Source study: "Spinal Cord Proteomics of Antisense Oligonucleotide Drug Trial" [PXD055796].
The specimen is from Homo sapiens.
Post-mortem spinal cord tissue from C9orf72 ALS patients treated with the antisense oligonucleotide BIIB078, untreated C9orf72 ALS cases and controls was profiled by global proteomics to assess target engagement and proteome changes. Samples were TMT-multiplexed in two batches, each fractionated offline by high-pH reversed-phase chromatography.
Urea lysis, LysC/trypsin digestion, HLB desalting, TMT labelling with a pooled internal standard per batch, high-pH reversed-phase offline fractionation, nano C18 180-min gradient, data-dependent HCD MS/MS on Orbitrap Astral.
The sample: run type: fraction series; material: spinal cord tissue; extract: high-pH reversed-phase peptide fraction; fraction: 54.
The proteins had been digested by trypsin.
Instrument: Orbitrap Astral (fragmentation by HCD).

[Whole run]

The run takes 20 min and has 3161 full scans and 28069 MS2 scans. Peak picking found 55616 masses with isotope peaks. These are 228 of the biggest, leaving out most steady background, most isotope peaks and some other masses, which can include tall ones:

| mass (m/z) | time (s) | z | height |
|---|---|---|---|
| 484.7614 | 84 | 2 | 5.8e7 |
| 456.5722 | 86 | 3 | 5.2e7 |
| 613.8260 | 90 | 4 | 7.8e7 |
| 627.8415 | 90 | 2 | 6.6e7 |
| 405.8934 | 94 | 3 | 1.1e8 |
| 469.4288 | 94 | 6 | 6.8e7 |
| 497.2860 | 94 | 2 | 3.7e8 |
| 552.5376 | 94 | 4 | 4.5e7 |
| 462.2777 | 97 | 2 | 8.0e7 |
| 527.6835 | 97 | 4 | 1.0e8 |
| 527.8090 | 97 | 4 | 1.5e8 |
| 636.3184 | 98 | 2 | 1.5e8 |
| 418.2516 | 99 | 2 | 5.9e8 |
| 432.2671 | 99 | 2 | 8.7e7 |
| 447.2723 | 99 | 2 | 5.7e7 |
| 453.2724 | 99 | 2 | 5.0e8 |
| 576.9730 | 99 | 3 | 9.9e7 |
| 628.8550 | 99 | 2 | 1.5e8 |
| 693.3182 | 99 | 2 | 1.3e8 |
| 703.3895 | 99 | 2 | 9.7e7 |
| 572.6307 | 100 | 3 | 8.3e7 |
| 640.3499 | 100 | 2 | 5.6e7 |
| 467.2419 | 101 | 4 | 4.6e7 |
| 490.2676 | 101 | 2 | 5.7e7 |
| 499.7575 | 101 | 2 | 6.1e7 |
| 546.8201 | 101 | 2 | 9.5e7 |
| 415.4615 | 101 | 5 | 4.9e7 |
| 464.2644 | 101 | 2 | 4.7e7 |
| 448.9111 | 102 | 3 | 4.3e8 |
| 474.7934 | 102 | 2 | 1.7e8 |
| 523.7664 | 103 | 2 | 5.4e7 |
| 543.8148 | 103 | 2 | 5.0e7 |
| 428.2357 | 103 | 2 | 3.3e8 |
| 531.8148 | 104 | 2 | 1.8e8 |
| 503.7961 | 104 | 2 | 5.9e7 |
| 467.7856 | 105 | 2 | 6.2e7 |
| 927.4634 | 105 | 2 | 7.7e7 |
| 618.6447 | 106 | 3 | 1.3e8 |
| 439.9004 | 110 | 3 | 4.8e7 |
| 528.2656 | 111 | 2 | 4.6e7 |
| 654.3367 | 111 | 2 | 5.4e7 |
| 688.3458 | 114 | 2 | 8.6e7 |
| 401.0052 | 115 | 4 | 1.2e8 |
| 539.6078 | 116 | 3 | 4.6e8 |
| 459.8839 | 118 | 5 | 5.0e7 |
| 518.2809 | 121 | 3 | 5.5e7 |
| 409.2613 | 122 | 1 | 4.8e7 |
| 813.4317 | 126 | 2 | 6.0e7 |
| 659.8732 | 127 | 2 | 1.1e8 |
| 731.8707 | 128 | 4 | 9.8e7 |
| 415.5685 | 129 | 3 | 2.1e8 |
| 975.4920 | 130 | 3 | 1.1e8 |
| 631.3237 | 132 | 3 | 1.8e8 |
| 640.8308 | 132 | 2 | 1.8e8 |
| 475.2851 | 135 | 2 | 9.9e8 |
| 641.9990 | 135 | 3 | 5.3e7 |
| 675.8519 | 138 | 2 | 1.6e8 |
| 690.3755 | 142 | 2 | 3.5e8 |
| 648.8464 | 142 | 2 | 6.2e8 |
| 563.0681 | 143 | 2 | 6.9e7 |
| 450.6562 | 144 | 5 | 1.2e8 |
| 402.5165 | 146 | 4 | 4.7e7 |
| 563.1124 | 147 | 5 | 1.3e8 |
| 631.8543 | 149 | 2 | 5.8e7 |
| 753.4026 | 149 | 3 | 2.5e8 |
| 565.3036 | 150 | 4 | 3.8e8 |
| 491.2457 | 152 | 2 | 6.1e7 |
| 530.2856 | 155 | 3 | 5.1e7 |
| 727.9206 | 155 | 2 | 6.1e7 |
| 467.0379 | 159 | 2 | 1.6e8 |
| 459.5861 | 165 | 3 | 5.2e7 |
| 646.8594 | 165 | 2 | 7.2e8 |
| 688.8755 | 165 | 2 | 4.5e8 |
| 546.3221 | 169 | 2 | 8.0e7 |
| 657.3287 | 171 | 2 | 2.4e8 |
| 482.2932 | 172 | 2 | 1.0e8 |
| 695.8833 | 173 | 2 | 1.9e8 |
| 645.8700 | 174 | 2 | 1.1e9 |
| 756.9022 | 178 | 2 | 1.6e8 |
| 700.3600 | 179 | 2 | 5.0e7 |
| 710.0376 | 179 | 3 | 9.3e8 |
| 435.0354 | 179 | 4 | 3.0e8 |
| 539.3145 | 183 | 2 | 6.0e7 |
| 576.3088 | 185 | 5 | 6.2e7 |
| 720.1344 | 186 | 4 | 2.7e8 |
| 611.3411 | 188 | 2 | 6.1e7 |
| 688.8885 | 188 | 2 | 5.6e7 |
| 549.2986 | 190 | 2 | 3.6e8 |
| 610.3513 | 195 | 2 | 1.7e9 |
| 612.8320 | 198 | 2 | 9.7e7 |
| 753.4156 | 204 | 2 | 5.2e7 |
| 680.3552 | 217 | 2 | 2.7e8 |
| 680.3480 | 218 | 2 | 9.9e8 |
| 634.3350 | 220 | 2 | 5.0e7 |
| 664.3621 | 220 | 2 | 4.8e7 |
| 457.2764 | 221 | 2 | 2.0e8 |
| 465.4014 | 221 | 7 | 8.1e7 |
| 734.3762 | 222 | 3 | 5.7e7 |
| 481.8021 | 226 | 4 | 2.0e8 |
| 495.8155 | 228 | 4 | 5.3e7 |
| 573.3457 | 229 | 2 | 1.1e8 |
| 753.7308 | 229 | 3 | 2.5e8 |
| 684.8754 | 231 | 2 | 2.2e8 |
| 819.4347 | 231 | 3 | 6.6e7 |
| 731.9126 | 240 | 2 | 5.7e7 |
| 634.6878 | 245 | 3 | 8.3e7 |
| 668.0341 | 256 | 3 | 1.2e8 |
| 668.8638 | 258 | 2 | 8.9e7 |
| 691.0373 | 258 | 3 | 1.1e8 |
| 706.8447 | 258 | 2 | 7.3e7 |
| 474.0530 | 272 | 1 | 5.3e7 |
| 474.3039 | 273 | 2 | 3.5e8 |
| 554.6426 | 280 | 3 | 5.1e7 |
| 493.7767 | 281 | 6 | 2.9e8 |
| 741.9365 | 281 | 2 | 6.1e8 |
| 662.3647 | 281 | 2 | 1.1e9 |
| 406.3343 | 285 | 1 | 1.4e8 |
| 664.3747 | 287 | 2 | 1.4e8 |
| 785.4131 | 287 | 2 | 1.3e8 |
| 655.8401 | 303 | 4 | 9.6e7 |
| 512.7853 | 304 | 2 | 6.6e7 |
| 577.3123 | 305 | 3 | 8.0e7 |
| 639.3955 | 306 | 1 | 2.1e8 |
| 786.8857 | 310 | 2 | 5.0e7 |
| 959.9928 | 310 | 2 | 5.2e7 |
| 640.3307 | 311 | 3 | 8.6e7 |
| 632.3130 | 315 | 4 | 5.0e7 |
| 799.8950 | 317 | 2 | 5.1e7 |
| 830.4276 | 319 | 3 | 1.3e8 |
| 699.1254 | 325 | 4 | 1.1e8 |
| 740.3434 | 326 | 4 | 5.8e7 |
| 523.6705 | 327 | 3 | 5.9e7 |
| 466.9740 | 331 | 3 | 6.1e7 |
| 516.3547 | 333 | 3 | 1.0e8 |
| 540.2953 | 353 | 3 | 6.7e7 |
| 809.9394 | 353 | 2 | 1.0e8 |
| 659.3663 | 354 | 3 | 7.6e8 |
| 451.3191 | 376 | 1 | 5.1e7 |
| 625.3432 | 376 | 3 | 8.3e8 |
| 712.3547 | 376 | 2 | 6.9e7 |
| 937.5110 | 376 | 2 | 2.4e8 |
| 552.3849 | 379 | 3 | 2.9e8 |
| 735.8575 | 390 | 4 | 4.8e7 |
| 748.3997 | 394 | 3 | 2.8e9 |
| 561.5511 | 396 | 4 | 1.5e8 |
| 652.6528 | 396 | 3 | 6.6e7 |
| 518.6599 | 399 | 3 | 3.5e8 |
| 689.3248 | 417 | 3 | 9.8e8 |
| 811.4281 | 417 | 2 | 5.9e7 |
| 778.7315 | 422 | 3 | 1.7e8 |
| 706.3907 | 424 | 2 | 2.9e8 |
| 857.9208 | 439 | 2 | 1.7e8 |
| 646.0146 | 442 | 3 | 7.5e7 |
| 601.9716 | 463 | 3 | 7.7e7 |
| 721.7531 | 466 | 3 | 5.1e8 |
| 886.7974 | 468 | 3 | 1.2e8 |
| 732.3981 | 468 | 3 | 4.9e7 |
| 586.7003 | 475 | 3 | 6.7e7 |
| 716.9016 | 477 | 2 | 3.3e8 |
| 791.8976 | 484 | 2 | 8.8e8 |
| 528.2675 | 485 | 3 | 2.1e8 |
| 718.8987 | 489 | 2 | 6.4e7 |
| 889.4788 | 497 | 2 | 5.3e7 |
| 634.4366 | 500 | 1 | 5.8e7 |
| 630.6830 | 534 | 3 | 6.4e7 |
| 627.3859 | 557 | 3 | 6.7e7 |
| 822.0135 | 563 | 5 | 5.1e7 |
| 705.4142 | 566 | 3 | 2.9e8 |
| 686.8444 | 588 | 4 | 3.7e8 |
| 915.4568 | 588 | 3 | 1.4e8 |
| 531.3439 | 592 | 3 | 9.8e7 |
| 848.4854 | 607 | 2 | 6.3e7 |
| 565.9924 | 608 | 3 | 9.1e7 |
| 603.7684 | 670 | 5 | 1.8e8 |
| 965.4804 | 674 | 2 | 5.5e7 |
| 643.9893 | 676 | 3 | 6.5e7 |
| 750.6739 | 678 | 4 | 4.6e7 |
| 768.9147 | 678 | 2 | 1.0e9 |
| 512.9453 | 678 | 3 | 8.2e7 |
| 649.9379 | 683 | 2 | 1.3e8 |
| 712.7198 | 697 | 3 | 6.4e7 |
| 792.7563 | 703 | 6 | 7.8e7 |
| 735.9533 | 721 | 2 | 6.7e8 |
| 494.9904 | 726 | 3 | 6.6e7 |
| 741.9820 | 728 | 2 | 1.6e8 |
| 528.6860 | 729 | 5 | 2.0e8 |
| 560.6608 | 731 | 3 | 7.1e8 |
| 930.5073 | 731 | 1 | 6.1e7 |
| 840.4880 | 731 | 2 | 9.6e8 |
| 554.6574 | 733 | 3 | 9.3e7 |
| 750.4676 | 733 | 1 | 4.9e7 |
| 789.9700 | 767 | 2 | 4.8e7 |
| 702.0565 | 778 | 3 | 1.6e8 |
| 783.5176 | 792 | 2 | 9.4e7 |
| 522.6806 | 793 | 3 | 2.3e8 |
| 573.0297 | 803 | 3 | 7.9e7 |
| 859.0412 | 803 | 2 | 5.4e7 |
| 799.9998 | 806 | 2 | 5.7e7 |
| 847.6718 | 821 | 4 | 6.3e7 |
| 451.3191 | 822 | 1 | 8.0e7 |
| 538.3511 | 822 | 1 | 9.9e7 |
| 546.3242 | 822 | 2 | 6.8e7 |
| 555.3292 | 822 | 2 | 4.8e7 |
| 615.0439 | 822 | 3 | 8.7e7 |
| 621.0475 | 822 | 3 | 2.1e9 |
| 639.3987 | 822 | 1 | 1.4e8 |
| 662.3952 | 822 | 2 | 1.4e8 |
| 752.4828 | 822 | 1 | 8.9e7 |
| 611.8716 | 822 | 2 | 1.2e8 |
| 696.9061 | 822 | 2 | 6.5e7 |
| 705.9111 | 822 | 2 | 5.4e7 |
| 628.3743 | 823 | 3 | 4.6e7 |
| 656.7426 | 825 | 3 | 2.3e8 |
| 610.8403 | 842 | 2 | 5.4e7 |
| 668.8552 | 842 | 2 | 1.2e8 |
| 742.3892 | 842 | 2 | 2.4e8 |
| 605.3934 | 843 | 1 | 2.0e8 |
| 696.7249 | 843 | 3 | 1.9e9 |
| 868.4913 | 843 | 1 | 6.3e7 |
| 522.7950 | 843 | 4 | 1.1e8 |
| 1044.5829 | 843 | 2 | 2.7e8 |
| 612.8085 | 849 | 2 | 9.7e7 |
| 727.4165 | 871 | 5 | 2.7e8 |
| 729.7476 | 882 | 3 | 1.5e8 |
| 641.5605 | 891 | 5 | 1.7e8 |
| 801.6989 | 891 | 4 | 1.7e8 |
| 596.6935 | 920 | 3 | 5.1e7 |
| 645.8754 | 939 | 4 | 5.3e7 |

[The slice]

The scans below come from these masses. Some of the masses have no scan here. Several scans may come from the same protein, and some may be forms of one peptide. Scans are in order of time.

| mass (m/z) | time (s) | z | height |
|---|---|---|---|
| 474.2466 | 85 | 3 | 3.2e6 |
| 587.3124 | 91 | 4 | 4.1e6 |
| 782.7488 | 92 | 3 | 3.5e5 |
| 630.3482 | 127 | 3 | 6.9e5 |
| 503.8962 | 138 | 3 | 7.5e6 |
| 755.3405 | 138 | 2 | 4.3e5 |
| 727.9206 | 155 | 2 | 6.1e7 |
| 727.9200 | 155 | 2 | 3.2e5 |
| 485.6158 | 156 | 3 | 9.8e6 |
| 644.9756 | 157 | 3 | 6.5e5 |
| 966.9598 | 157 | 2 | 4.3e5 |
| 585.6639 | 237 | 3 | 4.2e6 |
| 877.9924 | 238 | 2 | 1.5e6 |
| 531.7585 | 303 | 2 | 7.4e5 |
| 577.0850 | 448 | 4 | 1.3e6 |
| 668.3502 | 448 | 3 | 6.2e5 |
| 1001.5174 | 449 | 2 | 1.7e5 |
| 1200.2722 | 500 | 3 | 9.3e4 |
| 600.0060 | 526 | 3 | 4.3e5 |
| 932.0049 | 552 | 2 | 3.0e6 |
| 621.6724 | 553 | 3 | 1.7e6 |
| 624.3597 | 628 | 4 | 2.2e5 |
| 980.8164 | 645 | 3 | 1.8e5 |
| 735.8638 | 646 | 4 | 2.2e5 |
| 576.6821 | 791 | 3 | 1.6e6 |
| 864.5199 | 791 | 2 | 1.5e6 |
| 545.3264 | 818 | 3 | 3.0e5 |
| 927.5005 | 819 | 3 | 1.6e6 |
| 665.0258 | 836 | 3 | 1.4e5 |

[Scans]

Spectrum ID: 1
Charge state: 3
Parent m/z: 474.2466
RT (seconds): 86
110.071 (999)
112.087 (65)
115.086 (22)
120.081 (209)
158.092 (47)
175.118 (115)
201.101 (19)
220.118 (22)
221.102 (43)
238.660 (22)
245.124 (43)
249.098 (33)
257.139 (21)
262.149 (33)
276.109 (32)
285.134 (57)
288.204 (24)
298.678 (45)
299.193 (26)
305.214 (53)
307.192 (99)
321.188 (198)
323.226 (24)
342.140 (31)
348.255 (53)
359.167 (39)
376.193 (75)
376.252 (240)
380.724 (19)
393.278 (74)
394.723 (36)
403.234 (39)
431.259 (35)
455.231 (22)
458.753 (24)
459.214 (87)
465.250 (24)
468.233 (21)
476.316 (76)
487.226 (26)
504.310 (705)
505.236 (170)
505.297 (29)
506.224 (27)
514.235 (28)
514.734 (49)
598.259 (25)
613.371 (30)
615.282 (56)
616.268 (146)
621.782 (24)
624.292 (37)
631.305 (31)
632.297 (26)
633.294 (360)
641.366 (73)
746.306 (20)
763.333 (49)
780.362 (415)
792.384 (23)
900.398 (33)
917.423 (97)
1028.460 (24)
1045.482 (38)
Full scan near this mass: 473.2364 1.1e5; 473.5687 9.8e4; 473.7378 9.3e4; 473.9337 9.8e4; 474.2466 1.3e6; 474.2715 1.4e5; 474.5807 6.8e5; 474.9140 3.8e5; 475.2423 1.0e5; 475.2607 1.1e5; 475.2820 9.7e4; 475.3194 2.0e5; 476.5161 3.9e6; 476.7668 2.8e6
Assignments:
- y1, 175.118
- y2, 262.149
- y3, 376.193
- y4, 505.236
- y5, 633.294
- y6, 780.362
- y7, 917.423
- y7 2+, 459.214
- y8, 1045.482
- b1, 376.252
- b2, 504.310
- b3, 641.366
- b3 2+, 321.188
- b4 2+, 394.723
- b5 2+, 458.753
- y1-NH3, 158.092
- y2-NH3, 245.124
- y3-NH3, 359.167
- y4-H2O, 487.226
- y5-H2O, 615.282
- y5-NH3, 616.268
- y6-NH3, 763.333
- y7-NH3, 900.398
- y8-NH3, 1028.460
- y8-H2O 2+, 514.235
- y8-NH3 2+, 514.734
- a1, 348.255
- a2, 476.316
- a3, 613.371
- int HF-CO, 257.139
- int HF, 285.134
- Imm-H, 110.071
- Imm-R-NH3, 112.087
- Imm-F, 120.081
- tag ion, 305.214
Peptide: [TMTpro]-AQHFQENSR (0.99)
From: Propionyl-CoA carboxylase alpha chain, mitochondrial (PCCA, P05165)

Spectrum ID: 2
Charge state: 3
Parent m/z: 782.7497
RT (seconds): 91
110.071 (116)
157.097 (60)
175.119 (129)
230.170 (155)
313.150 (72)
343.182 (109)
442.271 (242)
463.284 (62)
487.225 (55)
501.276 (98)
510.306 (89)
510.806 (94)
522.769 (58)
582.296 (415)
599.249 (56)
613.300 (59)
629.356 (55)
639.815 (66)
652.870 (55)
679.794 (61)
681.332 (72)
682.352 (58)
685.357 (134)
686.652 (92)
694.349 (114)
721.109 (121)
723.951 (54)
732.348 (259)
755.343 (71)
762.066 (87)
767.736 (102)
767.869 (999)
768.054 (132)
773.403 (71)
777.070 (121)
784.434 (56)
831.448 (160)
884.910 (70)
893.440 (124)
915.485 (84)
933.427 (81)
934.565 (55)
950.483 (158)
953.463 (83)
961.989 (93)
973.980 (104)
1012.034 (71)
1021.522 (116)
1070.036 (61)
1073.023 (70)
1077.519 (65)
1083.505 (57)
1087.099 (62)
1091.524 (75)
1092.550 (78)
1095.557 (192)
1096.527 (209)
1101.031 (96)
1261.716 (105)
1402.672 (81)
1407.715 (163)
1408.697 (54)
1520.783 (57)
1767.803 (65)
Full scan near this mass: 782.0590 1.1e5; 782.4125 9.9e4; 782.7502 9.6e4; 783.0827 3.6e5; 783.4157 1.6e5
Assignments:
- y1, 175.119
- y4, 501.276
- y6 2+, 510.806
- y12 2+, 831.448
- b1, 442.271
- b3, 685.357
- b3 2+, 343.182
- b4, 784.434
- p-NH3 3+, 777.070
- int PSQ, 313.150
- Imm-H, 110.071
Peptide: [TMTpro]-HQDVPSQDDSK[TMTpro]PTQR (0.90)
From: L-aminoadipate-semialdehyde dehydrogenase-phosphopantetheinyl transferase (AASDHPPT, Q9NRN7)

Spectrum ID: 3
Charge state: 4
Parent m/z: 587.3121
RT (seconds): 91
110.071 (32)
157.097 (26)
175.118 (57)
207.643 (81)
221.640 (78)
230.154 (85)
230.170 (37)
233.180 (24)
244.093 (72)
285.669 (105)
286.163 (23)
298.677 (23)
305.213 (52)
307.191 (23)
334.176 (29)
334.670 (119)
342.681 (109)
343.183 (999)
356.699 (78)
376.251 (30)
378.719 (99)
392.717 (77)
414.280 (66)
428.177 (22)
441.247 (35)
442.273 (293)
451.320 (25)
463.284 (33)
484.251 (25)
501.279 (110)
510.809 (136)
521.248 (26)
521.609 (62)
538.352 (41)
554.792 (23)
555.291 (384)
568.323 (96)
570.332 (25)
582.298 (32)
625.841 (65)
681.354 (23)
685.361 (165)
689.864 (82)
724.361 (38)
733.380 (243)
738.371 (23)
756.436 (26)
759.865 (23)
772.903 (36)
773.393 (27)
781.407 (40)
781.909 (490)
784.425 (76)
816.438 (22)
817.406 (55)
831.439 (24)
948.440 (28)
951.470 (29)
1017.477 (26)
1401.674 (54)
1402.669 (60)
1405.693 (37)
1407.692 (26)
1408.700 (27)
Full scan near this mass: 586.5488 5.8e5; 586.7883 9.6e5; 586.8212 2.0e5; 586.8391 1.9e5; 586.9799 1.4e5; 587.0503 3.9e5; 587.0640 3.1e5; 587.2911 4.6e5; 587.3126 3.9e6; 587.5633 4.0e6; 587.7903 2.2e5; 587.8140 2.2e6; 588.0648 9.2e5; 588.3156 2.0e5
Same neutral mass as scan 2, in a different charge state and at about the same time. Shared peaks include scan 2's b1, b3, b3 2+, b4, y1, y4, y6 2+ and y12 2+.
Assignments:
- y1, 175.118
- y4, 501.279
- y6 2+, 510.809
- y7 2+, 568.323
- y8 2+, 625.841
- y9 2+, 689.864
- y10 2+, 733.380
- y11 2+, 781.909
- y11 3+, 521.609
- y12 2+, 831.439
- b1, 442.273
- b1 2+, 221.640
- b2, 570.332
- b2 2+, 285.669
- b3, 685.361
- b3 2+, 343.183
- b4, 784.425
- b4 2+, 392.717
- b5 2+, 441.247
- y4-NH3, 484.251
- y9-NH3 2+, 681.354
- y11-H2O 2+, 772.903
- y11-NH3 2+, 773.393
- b3-H2O 2+, 334.176
- b3-NH3 2+, 334.670
- a1, 414.280
- a4, 756.436
- int QD, 244.093
- int PSQD, 428.177
- Imm-H, 110.071
- tag ion, 305.213
Peptide: [TMTpro]-HQDVPSQDDSK[TMTpro]PTQR (0.99)
From: L-aminoadipate-semialdehyde dehydrogenase-phosphopantetheinyl transferase (AASDHPPT, Q9NRN7)

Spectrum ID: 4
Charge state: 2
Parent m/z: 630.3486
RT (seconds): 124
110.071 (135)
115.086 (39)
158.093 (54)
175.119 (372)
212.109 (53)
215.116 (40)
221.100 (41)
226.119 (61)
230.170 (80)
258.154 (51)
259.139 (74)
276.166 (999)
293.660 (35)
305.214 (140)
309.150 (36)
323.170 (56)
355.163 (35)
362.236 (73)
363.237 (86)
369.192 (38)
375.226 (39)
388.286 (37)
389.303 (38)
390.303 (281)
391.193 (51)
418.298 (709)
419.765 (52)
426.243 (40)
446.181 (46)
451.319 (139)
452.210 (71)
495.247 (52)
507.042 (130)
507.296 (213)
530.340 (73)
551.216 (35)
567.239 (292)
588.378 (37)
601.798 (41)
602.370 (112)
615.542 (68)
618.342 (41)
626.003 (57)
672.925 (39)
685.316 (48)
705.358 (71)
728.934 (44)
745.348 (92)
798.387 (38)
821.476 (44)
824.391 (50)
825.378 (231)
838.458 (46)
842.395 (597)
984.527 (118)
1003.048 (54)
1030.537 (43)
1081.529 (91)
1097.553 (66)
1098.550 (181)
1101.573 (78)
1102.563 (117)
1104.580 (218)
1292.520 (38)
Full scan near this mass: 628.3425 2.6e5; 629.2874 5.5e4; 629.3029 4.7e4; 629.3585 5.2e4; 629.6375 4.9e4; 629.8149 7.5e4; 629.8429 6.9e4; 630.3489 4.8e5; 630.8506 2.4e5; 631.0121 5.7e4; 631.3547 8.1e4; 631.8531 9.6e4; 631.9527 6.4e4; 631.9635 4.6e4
Assignments:
- y1, 175.119
- y2, 276.166
- y3, 391.193
- y6, 745.348
- y7, 842.395
- b1, 418.298
- b6, 984.527
- y1-NH3, 158.093
- y2-H2O, 258.154
- y2-NH3, 259.139
- y7-H2O, 824.391
- y7-NH3, 825.378
- a1, 390.303
- int PQ, 226.119
- int PPQ, 323.170
- int PQE, 355.163
- int PPQE, 452.210
- int PPQED, 567.239
- tag ion, 305.214
Peptide: [TMTpro]-LPPQEDTR (0.75)
From: Coiled-coil domain-containing protein 22 (CCDC22, O60826), if the peptide is right

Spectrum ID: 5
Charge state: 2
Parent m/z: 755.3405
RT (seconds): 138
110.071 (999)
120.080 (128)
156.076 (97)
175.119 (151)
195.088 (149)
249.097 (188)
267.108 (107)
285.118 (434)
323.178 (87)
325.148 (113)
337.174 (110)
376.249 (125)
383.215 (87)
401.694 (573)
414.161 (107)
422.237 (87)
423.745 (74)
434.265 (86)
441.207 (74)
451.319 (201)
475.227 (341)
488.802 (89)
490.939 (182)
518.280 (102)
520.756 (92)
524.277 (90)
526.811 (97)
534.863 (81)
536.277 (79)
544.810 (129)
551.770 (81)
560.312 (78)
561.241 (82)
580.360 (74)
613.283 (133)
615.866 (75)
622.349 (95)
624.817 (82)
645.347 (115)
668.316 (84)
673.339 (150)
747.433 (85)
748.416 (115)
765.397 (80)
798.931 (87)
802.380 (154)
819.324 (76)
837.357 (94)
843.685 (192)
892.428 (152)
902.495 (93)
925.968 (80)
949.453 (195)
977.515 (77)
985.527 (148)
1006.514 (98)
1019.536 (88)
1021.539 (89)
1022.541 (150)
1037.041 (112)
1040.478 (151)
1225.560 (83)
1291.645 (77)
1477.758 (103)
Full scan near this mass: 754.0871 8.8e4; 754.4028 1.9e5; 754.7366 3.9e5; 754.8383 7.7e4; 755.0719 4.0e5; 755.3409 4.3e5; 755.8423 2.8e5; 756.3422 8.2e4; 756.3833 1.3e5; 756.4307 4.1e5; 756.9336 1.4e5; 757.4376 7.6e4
Assignments:
- y2, 285.118
- y3, 414.161
- b1, 376.249
- b2, 536.277
- b3, 673.339
- b4, 802.380
- b4 2+, 401.694
- b5, 949.453
- b5 2+, 475.227
- b7, 1225.560
- b7 2+, 613.283
- y2-H2O, 267.108
- y6-H2O, 819.324
- a3, 645.347
- int HEFF, 561.241
- Imm-H, 110.071
- Imm-F, 120.080
Peptide: [TMTpro]-AC[Carbamidomethyl]HEFFEHE (0.99)
From: Protein S100-B (S100B, P04271)

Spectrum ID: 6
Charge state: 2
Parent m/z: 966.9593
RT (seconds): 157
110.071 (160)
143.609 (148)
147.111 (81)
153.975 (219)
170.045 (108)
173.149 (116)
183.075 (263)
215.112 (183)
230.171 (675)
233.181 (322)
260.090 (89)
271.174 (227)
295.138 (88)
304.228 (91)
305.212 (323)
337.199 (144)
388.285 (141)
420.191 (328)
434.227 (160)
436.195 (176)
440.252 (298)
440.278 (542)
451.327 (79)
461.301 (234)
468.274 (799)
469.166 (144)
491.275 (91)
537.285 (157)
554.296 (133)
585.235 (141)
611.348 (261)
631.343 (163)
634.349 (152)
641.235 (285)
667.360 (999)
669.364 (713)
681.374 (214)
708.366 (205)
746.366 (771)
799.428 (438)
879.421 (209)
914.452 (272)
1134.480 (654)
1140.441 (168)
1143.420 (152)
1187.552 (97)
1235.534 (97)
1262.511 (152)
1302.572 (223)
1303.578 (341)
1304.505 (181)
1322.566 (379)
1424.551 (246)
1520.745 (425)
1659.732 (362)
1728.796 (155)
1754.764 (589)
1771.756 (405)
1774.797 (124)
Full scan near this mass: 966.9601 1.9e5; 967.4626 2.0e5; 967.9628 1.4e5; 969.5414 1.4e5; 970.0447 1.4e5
Assignments:
- y2, 611.348
- y4, 799.428
- y5, 914.452
- y8, 1187.552
- y9, 1302.572
- b1, 468.274
- b2, 631.343
- b3, 746.366
- b7, 1134.480
- b8, 1235.534
- b9, 1322.566
- a1, 440.278
- tag ion, 305.212
- y9 13C, 1303.578
Peptide: [TMTpro]-YYDSGEDTSC[Carbamidomethyl]K[TMTpro] (0.99)
From: Myotubularin-related protein 13 (SBF2, Q86WG5)

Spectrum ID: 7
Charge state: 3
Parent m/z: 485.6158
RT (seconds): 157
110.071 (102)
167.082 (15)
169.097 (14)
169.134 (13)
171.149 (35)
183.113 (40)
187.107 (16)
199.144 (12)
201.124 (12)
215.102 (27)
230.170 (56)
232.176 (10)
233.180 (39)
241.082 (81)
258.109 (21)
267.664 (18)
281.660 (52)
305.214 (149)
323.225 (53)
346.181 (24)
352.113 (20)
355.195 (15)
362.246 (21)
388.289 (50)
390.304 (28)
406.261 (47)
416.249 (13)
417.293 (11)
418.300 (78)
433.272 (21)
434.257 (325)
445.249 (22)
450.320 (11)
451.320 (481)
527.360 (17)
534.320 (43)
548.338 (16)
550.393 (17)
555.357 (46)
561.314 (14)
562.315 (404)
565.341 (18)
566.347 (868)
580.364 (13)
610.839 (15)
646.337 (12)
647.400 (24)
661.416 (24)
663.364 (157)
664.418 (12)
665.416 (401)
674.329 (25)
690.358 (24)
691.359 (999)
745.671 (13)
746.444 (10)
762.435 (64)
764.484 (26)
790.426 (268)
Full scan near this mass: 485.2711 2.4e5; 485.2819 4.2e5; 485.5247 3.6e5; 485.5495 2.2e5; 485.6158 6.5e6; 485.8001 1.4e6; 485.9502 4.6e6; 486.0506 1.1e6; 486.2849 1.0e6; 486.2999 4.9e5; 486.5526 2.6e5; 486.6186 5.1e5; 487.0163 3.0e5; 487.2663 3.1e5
Assignments:
- y1, 451.320
- y2, 566.347
- y3, 665.416
- y4, 764.484
- b1, 434.257
- b2, 562.315
- b3, 691.359
- b4, 790.426
- y2-H2O, 548.338
- y3-H2O, 647.400
- b3-NH3, 674.329
- a1, 406.261
- a2, 534.320
- a3, 663.364
- a4, 762.435
- int VV-CO, 171.149
- int VD-CO, 187.107
- int VV, 199.144
- int VD, 215.102
- int QE, 258.109
- tag ion, 305.214
Peptide: [TMTpro]-EQEVVDK[TMTpro] (0.99)
From: Protein S100-B (S100B, P04271)

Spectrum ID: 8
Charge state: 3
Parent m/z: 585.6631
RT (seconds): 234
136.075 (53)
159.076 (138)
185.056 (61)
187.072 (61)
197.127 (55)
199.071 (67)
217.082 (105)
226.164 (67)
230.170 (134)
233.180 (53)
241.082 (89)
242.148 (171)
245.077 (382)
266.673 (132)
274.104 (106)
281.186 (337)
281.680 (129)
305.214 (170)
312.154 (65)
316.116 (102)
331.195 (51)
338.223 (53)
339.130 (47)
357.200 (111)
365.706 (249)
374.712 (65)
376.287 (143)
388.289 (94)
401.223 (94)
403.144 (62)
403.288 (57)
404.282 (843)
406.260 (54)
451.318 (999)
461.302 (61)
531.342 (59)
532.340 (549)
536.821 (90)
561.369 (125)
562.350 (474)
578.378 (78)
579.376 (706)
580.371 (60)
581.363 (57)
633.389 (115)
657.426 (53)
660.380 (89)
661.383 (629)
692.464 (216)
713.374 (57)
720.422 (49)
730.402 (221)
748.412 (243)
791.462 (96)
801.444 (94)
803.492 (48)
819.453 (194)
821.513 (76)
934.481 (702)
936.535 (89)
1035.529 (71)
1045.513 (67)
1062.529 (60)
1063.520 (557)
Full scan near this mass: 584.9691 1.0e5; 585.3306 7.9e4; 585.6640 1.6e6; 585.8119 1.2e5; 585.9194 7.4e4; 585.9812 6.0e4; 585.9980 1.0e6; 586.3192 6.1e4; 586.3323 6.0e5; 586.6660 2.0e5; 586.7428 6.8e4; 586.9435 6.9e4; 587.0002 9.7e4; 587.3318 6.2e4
Assignments:
- y1, 451.318
- y1 2+, 226.164
- y2, 579.376
- y3, 692.464
- y4, 821.513
- y5, 936.535
- b1, 404.282
- b2, 532.340
- b3, 661.383
- b4, 748.412
- b5, 819.453
- b6, 934.481
- b7, 1063.520
- y2-H2O, 561.369
- y2-NH3, 562.350
- y2-NH3 2+, 281.680
- y3-NH3 2+, 338.223
- y4-H2O, 803.492
- b4-H2O, 730.402
- b5-H2O, 801.444
- b7-H2O, 1045.513
- a1, 376.287
- a3, 633.389
- a4, 720.422
- a5, 791.462
- a7, 1035.529
- int SA, 159.076
- int AD, 187.072
- int ES-H2O, 199.071
- int ES, 217.082
- int LQ, 242.148
- int DE, 245.077
- int SAD, 274.104
- int ADE, 316.116
- int ESAD, 403.144
- tag ion, 305.214
Peptide: [TMTpro]-VQESADELQK[TMTpro] (0.99)
From: ADP-ribosylation factor 5 (ARF5, P84085)

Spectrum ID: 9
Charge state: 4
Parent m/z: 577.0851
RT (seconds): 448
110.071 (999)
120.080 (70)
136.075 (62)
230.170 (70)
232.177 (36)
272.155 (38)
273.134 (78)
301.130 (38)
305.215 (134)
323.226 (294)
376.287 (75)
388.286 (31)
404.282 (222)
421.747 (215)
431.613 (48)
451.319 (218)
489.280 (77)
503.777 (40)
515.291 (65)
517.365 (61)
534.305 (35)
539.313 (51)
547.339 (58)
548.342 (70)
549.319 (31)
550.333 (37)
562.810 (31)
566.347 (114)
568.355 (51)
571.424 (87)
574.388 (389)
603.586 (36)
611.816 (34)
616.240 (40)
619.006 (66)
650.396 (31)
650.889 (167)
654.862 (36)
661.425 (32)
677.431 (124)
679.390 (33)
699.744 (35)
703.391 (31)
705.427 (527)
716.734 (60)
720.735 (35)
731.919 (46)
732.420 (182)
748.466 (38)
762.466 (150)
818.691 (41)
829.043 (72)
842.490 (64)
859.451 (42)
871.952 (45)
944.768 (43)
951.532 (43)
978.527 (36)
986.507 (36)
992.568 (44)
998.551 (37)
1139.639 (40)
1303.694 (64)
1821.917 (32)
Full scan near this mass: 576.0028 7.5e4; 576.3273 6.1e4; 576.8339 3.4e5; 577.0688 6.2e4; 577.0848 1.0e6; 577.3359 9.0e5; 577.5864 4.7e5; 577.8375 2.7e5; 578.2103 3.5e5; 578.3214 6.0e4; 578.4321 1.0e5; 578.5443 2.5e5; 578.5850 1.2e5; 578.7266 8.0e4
Assignments: nothing assigned
Peptide: no reliable match

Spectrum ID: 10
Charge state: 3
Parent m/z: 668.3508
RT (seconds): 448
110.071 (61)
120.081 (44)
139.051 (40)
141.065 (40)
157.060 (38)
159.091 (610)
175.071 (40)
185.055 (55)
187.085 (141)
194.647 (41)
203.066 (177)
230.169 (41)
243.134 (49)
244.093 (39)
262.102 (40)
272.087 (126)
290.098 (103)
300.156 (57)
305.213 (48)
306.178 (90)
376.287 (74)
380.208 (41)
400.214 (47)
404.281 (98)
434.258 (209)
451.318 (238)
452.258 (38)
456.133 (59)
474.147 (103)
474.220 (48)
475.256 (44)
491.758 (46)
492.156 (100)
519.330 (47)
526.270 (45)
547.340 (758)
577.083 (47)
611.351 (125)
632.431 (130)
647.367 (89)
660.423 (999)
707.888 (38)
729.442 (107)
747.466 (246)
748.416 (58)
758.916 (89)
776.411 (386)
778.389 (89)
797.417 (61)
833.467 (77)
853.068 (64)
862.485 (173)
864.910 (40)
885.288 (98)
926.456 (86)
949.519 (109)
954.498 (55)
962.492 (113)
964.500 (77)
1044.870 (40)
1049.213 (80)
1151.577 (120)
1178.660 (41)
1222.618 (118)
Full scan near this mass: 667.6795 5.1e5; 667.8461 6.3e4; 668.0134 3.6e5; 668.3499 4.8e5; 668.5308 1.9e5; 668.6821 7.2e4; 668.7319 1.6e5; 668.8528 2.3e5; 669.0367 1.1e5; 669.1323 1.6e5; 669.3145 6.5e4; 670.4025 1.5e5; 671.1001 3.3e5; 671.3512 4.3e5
Assignments:
- y1, 451.318
- y2, 611.351
- y2 2+, 306.178
- y4, 797.417
- y5, 926.456
- b1, 404.281
- b3, 647.367
- b4, 776.411
- b5, 962.492
- a1, 376.287
- a4, 748.416
- int LEG, 300.156
- Imm-W, 159.091
- tag ion, 305.213
Peptide: [TMTpro]-VNEEWLEGEC[Carbamidomethyl]K[TMTpro] at M+2 (0.99)
From: Neutrophil cytosol factor 2 (NCF2, P19878)

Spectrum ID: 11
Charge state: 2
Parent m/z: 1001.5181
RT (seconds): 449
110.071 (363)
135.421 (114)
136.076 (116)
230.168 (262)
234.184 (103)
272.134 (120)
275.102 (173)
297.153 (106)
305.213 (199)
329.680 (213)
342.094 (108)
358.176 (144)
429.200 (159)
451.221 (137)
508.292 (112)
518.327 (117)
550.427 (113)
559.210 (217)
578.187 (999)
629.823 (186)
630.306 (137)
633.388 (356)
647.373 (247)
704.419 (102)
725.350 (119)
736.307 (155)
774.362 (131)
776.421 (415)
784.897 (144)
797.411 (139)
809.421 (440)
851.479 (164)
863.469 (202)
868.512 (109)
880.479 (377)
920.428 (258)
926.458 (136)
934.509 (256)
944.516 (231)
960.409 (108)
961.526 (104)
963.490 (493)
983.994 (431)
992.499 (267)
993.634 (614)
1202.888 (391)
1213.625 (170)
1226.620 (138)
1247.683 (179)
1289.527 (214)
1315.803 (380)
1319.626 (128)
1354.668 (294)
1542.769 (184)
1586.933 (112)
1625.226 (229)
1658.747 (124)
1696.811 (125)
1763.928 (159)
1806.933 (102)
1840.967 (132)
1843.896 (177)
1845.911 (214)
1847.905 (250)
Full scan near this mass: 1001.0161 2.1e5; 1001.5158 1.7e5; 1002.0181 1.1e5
Assignments:
- y4, 797.411
- y5, 926.458
- y8, 1354.668
- b2, 518.327
- b3, 647.373
- b4, 776.421
- p-NH3 2+, 992.499
- tag ion, 305.213
Peptide: [TMTpro]-VNEEWLEGEC[Carbamidomethyl]K[TMTpro] at M+1 (0.50)
From: Neutrophil cytosol factor 2 (NCF2, P19878), if the peptide is right

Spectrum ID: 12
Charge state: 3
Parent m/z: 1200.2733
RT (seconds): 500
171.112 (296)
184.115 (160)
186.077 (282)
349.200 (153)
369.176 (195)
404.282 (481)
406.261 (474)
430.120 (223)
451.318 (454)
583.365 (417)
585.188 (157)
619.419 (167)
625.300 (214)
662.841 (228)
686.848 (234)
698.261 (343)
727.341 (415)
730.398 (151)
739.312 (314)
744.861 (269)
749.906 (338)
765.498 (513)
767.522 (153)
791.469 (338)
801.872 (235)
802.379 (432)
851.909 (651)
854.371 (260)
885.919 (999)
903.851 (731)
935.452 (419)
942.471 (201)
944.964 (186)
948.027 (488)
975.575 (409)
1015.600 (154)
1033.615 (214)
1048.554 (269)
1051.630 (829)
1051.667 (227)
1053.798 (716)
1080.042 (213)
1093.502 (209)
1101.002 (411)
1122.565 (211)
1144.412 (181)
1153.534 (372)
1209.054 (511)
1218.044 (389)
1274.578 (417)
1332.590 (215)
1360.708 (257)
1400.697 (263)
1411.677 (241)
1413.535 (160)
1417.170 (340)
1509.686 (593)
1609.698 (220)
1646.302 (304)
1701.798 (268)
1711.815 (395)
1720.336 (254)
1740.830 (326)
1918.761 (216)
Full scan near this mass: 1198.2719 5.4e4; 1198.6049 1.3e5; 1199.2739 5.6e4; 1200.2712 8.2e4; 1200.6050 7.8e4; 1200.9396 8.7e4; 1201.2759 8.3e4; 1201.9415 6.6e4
Assignments:
- y1, 451.318
- y7, 1051.630
- b1, 404.282
- b9 2+, 686.848
- b11 2+, 801.872
- b12, 1701.798
- b18 2+, 1153.534
- b19 2+, 1218.044
- b20 2+, 1274.578
- b23 2+, 1417.170
- y7-H2O, 1033.615
- b13-H2O 2+, 885.919
- b14-H2O 2+, 935.452
- b17-H2O 2+, 1101.002
- b19-H2O 2+, 1209.054
- b25-NH3 2+, 1509.686
- b11 2+ 13C, 802.379
Peptide: [TMTpro]-VNRPGWNEDDDVSVSDESELPTSTTLK[TMTpro] (0.90)
From: Myotubularin-related protein 13 (SBF2, Q86WG5)

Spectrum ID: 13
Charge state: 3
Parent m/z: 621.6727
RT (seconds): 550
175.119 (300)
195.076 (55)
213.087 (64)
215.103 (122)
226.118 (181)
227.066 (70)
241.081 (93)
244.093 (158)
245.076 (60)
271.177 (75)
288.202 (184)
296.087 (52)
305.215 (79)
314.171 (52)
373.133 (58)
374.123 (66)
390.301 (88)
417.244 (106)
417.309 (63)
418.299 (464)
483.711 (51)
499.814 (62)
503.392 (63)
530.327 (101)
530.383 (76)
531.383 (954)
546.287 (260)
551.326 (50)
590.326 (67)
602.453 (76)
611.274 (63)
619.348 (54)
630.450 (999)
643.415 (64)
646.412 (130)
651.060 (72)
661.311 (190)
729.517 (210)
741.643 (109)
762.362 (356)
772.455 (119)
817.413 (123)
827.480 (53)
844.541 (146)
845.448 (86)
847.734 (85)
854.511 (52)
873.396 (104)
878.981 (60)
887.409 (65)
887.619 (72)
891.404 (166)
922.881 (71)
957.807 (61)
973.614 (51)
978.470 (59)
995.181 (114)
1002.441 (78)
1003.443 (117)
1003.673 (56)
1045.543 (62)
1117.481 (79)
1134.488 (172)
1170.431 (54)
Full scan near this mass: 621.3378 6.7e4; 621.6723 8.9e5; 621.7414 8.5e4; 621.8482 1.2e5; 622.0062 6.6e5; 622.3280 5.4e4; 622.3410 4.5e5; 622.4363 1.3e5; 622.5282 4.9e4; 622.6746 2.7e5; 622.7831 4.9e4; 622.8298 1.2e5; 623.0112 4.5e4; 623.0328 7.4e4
Assignments:
- y1, 175.119
- y2, 288.202
- y3, 417.244
- y4, 546.287
- y5, 661.311
- y6, 762.362
- y7, 891.404
- y9, 1134.488
- b1, 418.299
- b2, 531.383
- b3, 630.450
- b4, 729.517
- b5, 844.541
- y2-NH3, 271.177
- y7-H2O, 873.396
- y8-NH3, 1002.441
- a1, 390.301
- a2, 503.392
- a3, 602.453
- int VD, 215.103
- int DE-H2O, 227.066
- int DQ, 244.093
- int DE, 245.076
- int VVD, 314.171
- int DQE, 373.133
- tag ion, 305.215
Peptide: [TMTpro]-LLVVDQETDEELR (0.99)
From: Na(+)/H(+) exchange regulatory cofactor NHE-RF2 (NHERF2, Q15599)

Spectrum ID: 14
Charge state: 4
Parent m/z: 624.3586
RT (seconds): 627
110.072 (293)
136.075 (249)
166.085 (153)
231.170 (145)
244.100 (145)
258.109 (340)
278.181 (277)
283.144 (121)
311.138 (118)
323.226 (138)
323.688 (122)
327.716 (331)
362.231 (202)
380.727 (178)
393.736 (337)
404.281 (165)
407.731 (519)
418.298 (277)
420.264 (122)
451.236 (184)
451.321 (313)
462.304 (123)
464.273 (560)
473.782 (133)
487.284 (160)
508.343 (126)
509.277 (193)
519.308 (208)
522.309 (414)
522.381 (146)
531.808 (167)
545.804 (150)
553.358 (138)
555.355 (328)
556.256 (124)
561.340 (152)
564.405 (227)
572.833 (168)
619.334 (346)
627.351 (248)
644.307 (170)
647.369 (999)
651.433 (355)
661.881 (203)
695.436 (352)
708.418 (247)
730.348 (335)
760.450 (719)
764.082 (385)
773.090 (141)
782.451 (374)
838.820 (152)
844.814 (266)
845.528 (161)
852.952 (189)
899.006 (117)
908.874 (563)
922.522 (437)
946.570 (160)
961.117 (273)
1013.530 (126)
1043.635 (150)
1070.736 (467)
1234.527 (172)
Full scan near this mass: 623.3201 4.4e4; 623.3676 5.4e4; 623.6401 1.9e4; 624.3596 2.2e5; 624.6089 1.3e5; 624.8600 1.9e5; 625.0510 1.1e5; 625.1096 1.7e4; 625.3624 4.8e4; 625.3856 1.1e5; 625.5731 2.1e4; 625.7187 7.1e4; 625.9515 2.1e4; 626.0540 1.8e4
Assignments:
- y1, 451.321
- y2, 564.405
- y3, 651.433
- y5, 845.528
- y6, 946.570
- y6 2+, 473.782
- y7, 1043.635
- y7 2+, 522.309
- y8 2+, 572.833
- y14 3+, 647.369
- b1, 418.298
- b2, 555.355
- b2 2+, 278.181
- b3 2+, 327.716
- b4 2+, 407.731
- b5 2+, 464.273
- b6 2+, 545.804
- b7 2+, 619.334
- b15-H2O 2+, 1013.530
- Imm-H, 110.072
- Imm-Y, 136.075
Peptide: [TMTpro]-IHVC[Carbamidomethyl]LYFITPTGHSLK[TMTpro] (0.99)
From: Septin-8 (SEPTIN8, Q92599)

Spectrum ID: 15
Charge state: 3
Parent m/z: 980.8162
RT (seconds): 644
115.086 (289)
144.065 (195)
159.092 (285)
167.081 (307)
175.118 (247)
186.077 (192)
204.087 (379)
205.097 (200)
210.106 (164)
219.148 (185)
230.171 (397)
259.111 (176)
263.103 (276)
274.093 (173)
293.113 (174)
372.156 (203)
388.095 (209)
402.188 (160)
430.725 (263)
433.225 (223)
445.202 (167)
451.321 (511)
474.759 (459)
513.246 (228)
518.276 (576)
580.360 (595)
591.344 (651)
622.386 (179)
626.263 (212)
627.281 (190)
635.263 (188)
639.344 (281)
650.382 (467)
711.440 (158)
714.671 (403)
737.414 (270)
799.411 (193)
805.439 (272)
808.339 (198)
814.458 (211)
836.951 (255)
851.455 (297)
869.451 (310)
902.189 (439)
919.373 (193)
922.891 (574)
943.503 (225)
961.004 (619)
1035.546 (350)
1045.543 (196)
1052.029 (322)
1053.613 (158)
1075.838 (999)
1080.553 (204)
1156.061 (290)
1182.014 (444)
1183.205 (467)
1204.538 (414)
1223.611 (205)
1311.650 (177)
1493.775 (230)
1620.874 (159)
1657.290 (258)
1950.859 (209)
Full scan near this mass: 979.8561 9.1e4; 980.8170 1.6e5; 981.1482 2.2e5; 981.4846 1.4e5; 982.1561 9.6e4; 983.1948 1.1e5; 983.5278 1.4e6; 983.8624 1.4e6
Assignments:
- y1, 451.321
- y2, 580.360
- y4, 814.458
- y5, 943.503
- b3, 650.382
- b4, 737.414
- b5, 851.455
- b7, 1035.546
- a3, 622.386
Peptide: [TMTpro]-MTLSNPSELDELM[Oxidation]SEEAYEK[TMTpro] (0.90)
From: Glycine cleavage system H protein, mitochondrial (GCSH, P23434)

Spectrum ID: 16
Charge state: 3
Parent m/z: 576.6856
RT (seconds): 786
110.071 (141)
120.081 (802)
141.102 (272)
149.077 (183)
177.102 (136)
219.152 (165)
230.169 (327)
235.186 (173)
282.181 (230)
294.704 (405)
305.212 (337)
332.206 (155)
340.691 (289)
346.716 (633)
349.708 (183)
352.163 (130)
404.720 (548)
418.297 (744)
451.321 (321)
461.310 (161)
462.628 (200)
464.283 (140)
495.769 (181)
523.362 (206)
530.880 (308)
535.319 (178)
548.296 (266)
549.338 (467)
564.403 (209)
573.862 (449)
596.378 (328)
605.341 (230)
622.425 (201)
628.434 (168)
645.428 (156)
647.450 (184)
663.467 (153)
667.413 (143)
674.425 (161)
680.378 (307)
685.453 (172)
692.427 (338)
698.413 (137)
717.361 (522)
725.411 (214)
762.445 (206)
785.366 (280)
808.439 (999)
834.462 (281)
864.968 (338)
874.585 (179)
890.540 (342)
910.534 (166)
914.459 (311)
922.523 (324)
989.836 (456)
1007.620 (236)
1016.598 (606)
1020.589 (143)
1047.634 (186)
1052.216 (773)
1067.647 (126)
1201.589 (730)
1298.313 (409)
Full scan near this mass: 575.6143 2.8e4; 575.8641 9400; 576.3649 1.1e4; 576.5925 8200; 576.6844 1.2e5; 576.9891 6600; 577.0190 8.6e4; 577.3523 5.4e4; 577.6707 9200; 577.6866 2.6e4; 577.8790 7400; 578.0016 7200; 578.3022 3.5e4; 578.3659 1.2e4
Assignments:
- y1, 451.321
- b1, 418.297
- b2, 549.338
- b3, 680.378
- b4, 808.439
- b6, 1020.589
- tag ion, 305.212
Peptide: [TMTpro]-IMMQLVSVAK[TMTpro] (0.99)
From: Protein DOP1B (DOP1B, Q9Y3R5)

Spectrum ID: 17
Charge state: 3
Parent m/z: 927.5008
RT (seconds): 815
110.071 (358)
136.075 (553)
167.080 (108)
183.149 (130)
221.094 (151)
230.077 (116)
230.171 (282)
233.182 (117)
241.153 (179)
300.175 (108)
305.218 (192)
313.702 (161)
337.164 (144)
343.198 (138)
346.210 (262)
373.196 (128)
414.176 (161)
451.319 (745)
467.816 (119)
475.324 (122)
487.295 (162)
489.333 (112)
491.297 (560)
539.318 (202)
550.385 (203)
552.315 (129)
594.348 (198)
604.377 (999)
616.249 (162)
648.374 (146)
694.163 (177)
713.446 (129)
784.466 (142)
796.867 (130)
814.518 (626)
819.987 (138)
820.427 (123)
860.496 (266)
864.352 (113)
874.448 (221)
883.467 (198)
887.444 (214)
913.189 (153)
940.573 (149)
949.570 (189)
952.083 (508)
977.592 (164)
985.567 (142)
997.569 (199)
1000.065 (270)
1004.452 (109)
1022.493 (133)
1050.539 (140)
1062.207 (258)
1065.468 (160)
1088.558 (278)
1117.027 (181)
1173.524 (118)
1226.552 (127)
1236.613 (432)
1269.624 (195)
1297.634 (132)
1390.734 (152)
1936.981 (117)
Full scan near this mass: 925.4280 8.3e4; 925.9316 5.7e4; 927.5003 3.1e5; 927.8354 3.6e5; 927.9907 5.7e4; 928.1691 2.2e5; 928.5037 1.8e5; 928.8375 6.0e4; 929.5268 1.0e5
Assignments:
- y1, 451.319
- y2, 550.385
- y3, 713.446
- y6, 940.573
- y7 2+, 539.318
- b1, 491.297
- b2, 604.377
- b4, 814.518
- b5, 977.592
- b14-H2O, 1936.981
- int AQH, 337.164
- Imm-H, 110.071
- Imm-Y, 136.075
Peptide: [TMTpro]-WLPLYGC[Carbamidomethyl]YFAQHGGIYVK[TMTpro] (0.99)
From: 1-acyl-sn-glycerol-3-phosphate acyltransferase epsilon (AGPAT5, Q9NUQ2)

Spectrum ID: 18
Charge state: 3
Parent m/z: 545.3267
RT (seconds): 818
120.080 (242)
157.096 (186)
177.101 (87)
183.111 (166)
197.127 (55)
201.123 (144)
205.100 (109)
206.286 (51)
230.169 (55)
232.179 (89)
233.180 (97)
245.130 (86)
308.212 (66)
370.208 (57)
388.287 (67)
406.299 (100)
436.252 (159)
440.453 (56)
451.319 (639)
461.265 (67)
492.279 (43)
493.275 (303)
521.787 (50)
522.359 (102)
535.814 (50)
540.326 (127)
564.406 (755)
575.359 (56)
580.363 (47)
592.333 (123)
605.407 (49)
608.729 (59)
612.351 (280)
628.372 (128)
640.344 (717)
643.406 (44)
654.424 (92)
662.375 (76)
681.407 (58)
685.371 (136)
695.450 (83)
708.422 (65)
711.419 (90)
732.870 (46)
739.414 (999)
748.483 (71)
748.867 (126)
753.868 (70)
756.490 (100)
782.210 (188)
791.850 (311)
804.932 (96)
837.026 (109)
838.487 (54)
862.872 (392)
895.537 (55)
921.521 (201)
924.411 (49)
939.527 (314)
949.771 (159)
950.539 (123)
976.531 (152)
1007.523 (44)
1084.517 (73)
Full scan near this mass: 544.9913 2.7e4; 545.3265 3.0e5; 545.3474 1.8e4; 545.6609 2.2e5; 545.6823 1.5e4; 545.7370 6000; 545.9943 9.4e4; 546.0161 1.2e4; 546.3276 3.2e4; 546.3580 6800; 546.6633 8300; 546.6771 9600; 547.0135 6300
Assignments:
- y1, 451.319
- y2, 564.406
- y3, 695.450
- b1, 436.252
- b2, 493.275
- b3, 640.344
- b4, 739.414
- b5, 838.487
- b6, 939.527
- b6-H2O, 921.521
- a3, 612.351
- a4, 711.419
- int VT-H2O, 183.111
- int VT, 201.123
- int ML, 245.130
- Imm-F, 120.080
Peptide: [TMTpro]-MGFVVTMLK[TMTpro] (0.99)
From: Protein zer-1 homolog (ZER1, Q7Z7L7)

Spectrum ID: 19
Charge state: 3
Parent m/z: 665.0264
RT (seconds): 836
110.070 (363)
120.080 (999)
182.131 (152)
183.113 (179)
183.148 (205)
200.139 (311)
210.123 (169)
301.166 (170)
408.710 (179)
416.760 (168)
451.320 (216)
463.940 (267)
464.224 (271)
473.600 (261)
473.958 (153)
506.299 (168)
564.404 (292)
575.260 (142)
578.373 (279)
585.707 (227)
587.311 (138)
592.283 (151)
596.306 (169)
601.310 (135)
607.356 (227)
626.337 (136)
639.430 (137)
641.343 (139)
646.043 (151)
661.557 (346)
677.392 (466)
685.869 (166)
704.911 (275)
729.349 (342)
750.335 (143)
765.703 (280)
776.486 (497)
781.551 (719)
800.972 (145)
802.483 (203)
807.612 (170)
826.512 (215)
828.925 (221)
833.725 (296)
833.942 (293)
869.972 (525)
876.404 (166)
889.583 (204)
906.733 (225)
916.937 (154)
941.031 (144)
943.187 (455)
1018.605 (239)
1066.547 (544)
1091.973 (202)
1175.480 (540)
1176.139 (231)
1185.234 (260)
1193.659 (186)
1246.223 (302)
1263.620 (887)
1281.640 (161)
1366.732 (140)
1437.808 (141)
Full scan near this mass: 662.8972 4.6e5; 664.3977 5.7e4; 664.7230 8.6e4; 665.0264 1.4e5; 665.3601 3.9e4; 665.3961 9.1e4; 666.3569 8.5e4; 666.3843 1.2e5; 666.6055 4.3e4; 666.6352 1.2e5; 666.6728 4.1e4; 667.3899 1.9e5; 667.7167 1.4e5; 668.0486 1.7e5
Assignments:
- y3, 301.166
- y4, 464.224
- y5, 592.283
- y6, 729.349
- y7, 876.404
- b4, 677.392
- b7, 1018.605
- y5-NH3, 575.260
- a3, 578.373
- Imm-H, 110.070
- Imm-F, 120.080
Peptide: [TMTpro]-AMVALIDVFHQYS[Dehydrated]GR (0.50)
From: Protein S100-B (S100B, P04271), if the peptide is right

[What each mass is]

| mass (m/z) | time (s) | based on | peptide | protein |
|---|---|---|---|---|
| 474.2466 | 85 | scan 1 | [TMTpro]-AQHFQENSR | PCCA |
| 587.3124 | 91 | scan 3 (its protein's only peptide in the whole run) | [TMTpro]-HQDVPSQDDSK[TMTpro]PTQR | AASDHPPT (rests on one peptide) |
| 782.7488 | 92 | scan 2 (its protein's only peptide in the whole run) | [TMTpro]-HQDVPSQDDSK[TMTpro]PTQR | AASDHPPT (rests on one peptide) |
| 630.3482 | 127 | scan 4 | [TMTpro]-LPPQEDTR (uncertain) | CCDC22, if the peptide is right |
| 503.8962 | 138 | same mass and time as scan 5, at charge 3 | [TMTpro]-AC[Carbamidomethyl]HEFFEHE | S100B |
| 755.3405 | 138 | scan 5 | [TMTpro]-AC[Carbamidomethyl]HEFFEHE | S100B |
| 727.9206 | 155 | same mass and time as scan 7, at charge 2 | [TMTpro]-EQEVVDK[TMTpro] | S100B |
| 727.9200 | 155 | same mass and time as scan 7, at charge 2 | [TMTpro]-EQEVVDK[TMTpro] | S100B |
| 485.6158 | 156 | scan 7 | [TMTpro]-EQEVVDK[TMTpro] | S100B |
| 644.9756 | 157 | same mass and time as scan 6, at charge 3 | [TMTpro]-YYDSGEDTSC[Carbamidomethyl]K[TMTpro] | SBF2 |
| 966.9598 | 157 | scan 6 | [TMTpro]-YYDSGEDTSC[Carbamidomethyl]K[TMTpro] | SBF2 |
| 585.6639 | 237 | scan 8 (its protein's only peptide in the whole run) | [TMTpro]-VQESADELQK[TMTpro] | ARF5 (rests on one peptide) |
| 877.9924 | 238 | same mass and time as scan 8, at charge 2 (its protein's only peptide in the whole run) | [TMTpro]-VQESADELQK[TMTpro] | ARF5 (rests on one peptide) |
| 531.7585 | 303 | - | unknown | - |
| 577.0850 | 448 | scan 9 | unknown | - |
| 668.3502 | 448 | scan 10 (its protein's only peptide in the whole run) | [TMTpro]-VNEEWLEGEC[Carbamidomethyl]K[TMTpro] at M+2 | NCF2 (rests on one peptide) |
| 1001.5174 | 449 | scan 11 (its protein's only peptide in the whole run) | [TMTpro]-VNEEWLEGEC[Carbamidomethyl]K[TMTpro] at M+1 (uncertain) | NCF2, if the peptide is right (rests on one peptide) |
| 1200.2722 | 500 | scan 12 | [TMTpro]-VNRPGWNEDDDVSVSDESELPTSTTLK[TMTpro] | SBF2 |
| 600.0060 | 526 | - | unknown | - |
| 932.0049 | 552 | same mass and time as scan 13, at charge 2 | [TMTpro]-LLVVDQETDEELR | NHERF2 |
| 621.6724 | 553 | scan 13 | [TMTpro]-LLVVDQETDEELR | NHERF2 |
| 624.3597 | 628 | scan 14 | [TMTpro]-IHVC[Carbamidomethyl]LYFITPTGHSLK[TMTpro] | SEPTIN8 |
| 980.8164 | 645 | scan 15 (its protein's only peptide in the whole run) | [TMTpro]-MTLSNPSELDELM[Oxidation]SEEAYEK[TMTpro] | GCSH (rests on one peptide) |
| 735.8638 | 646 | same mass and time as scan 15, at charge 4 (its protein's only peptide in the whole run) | [TMTpro]-MTLSNPSELDELM[Oxidation]SEEAYEK[TMTpro] | GCSH (rests on one peptide) |
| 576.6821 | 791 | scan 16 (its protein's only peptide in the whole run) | [TMTpro]-IMMQLVSVAK[TMTpro] | DOP1B (rests on one peptide) |
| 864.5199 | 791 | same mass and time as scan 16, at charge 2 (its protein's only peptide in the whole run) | [TMTpro]-IMMQLVSVAK[TMTpro] | DOP1B (rests on one peptide) |
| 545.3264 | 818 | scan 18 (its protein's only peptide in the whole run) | [TMTpro]-MGFVVTMLK[TMTpro] | ZER1 (rests on one peptide) |
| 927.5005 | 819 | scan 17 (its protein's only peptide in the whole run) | [TMTpro]-WLPLYGC[Carbamidomethyl]YFAQHGGIYVK[TMTpro] | AGPAT5 (rests on one peptide) |
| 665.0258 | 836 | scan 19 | [TMTpro]-AMVALIDVFHQYS[Dehydrated]GR (uncertain) | S100B, if the peptide is right |

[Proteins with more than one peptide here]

- Scans 5 and 7: 2 peptides of Protein S100-B (S100B, P04271). These scans cover residues 50-56 and 84-92 of its 92 residues. Scan 19 may belong here too.
- Scans 6 and 12: 2 peptides of Myotubularin-related protein 13 (SBF2, Q86WG5). These scans cover residues 1073-1099 and 1776-1786 of its 1849 residues.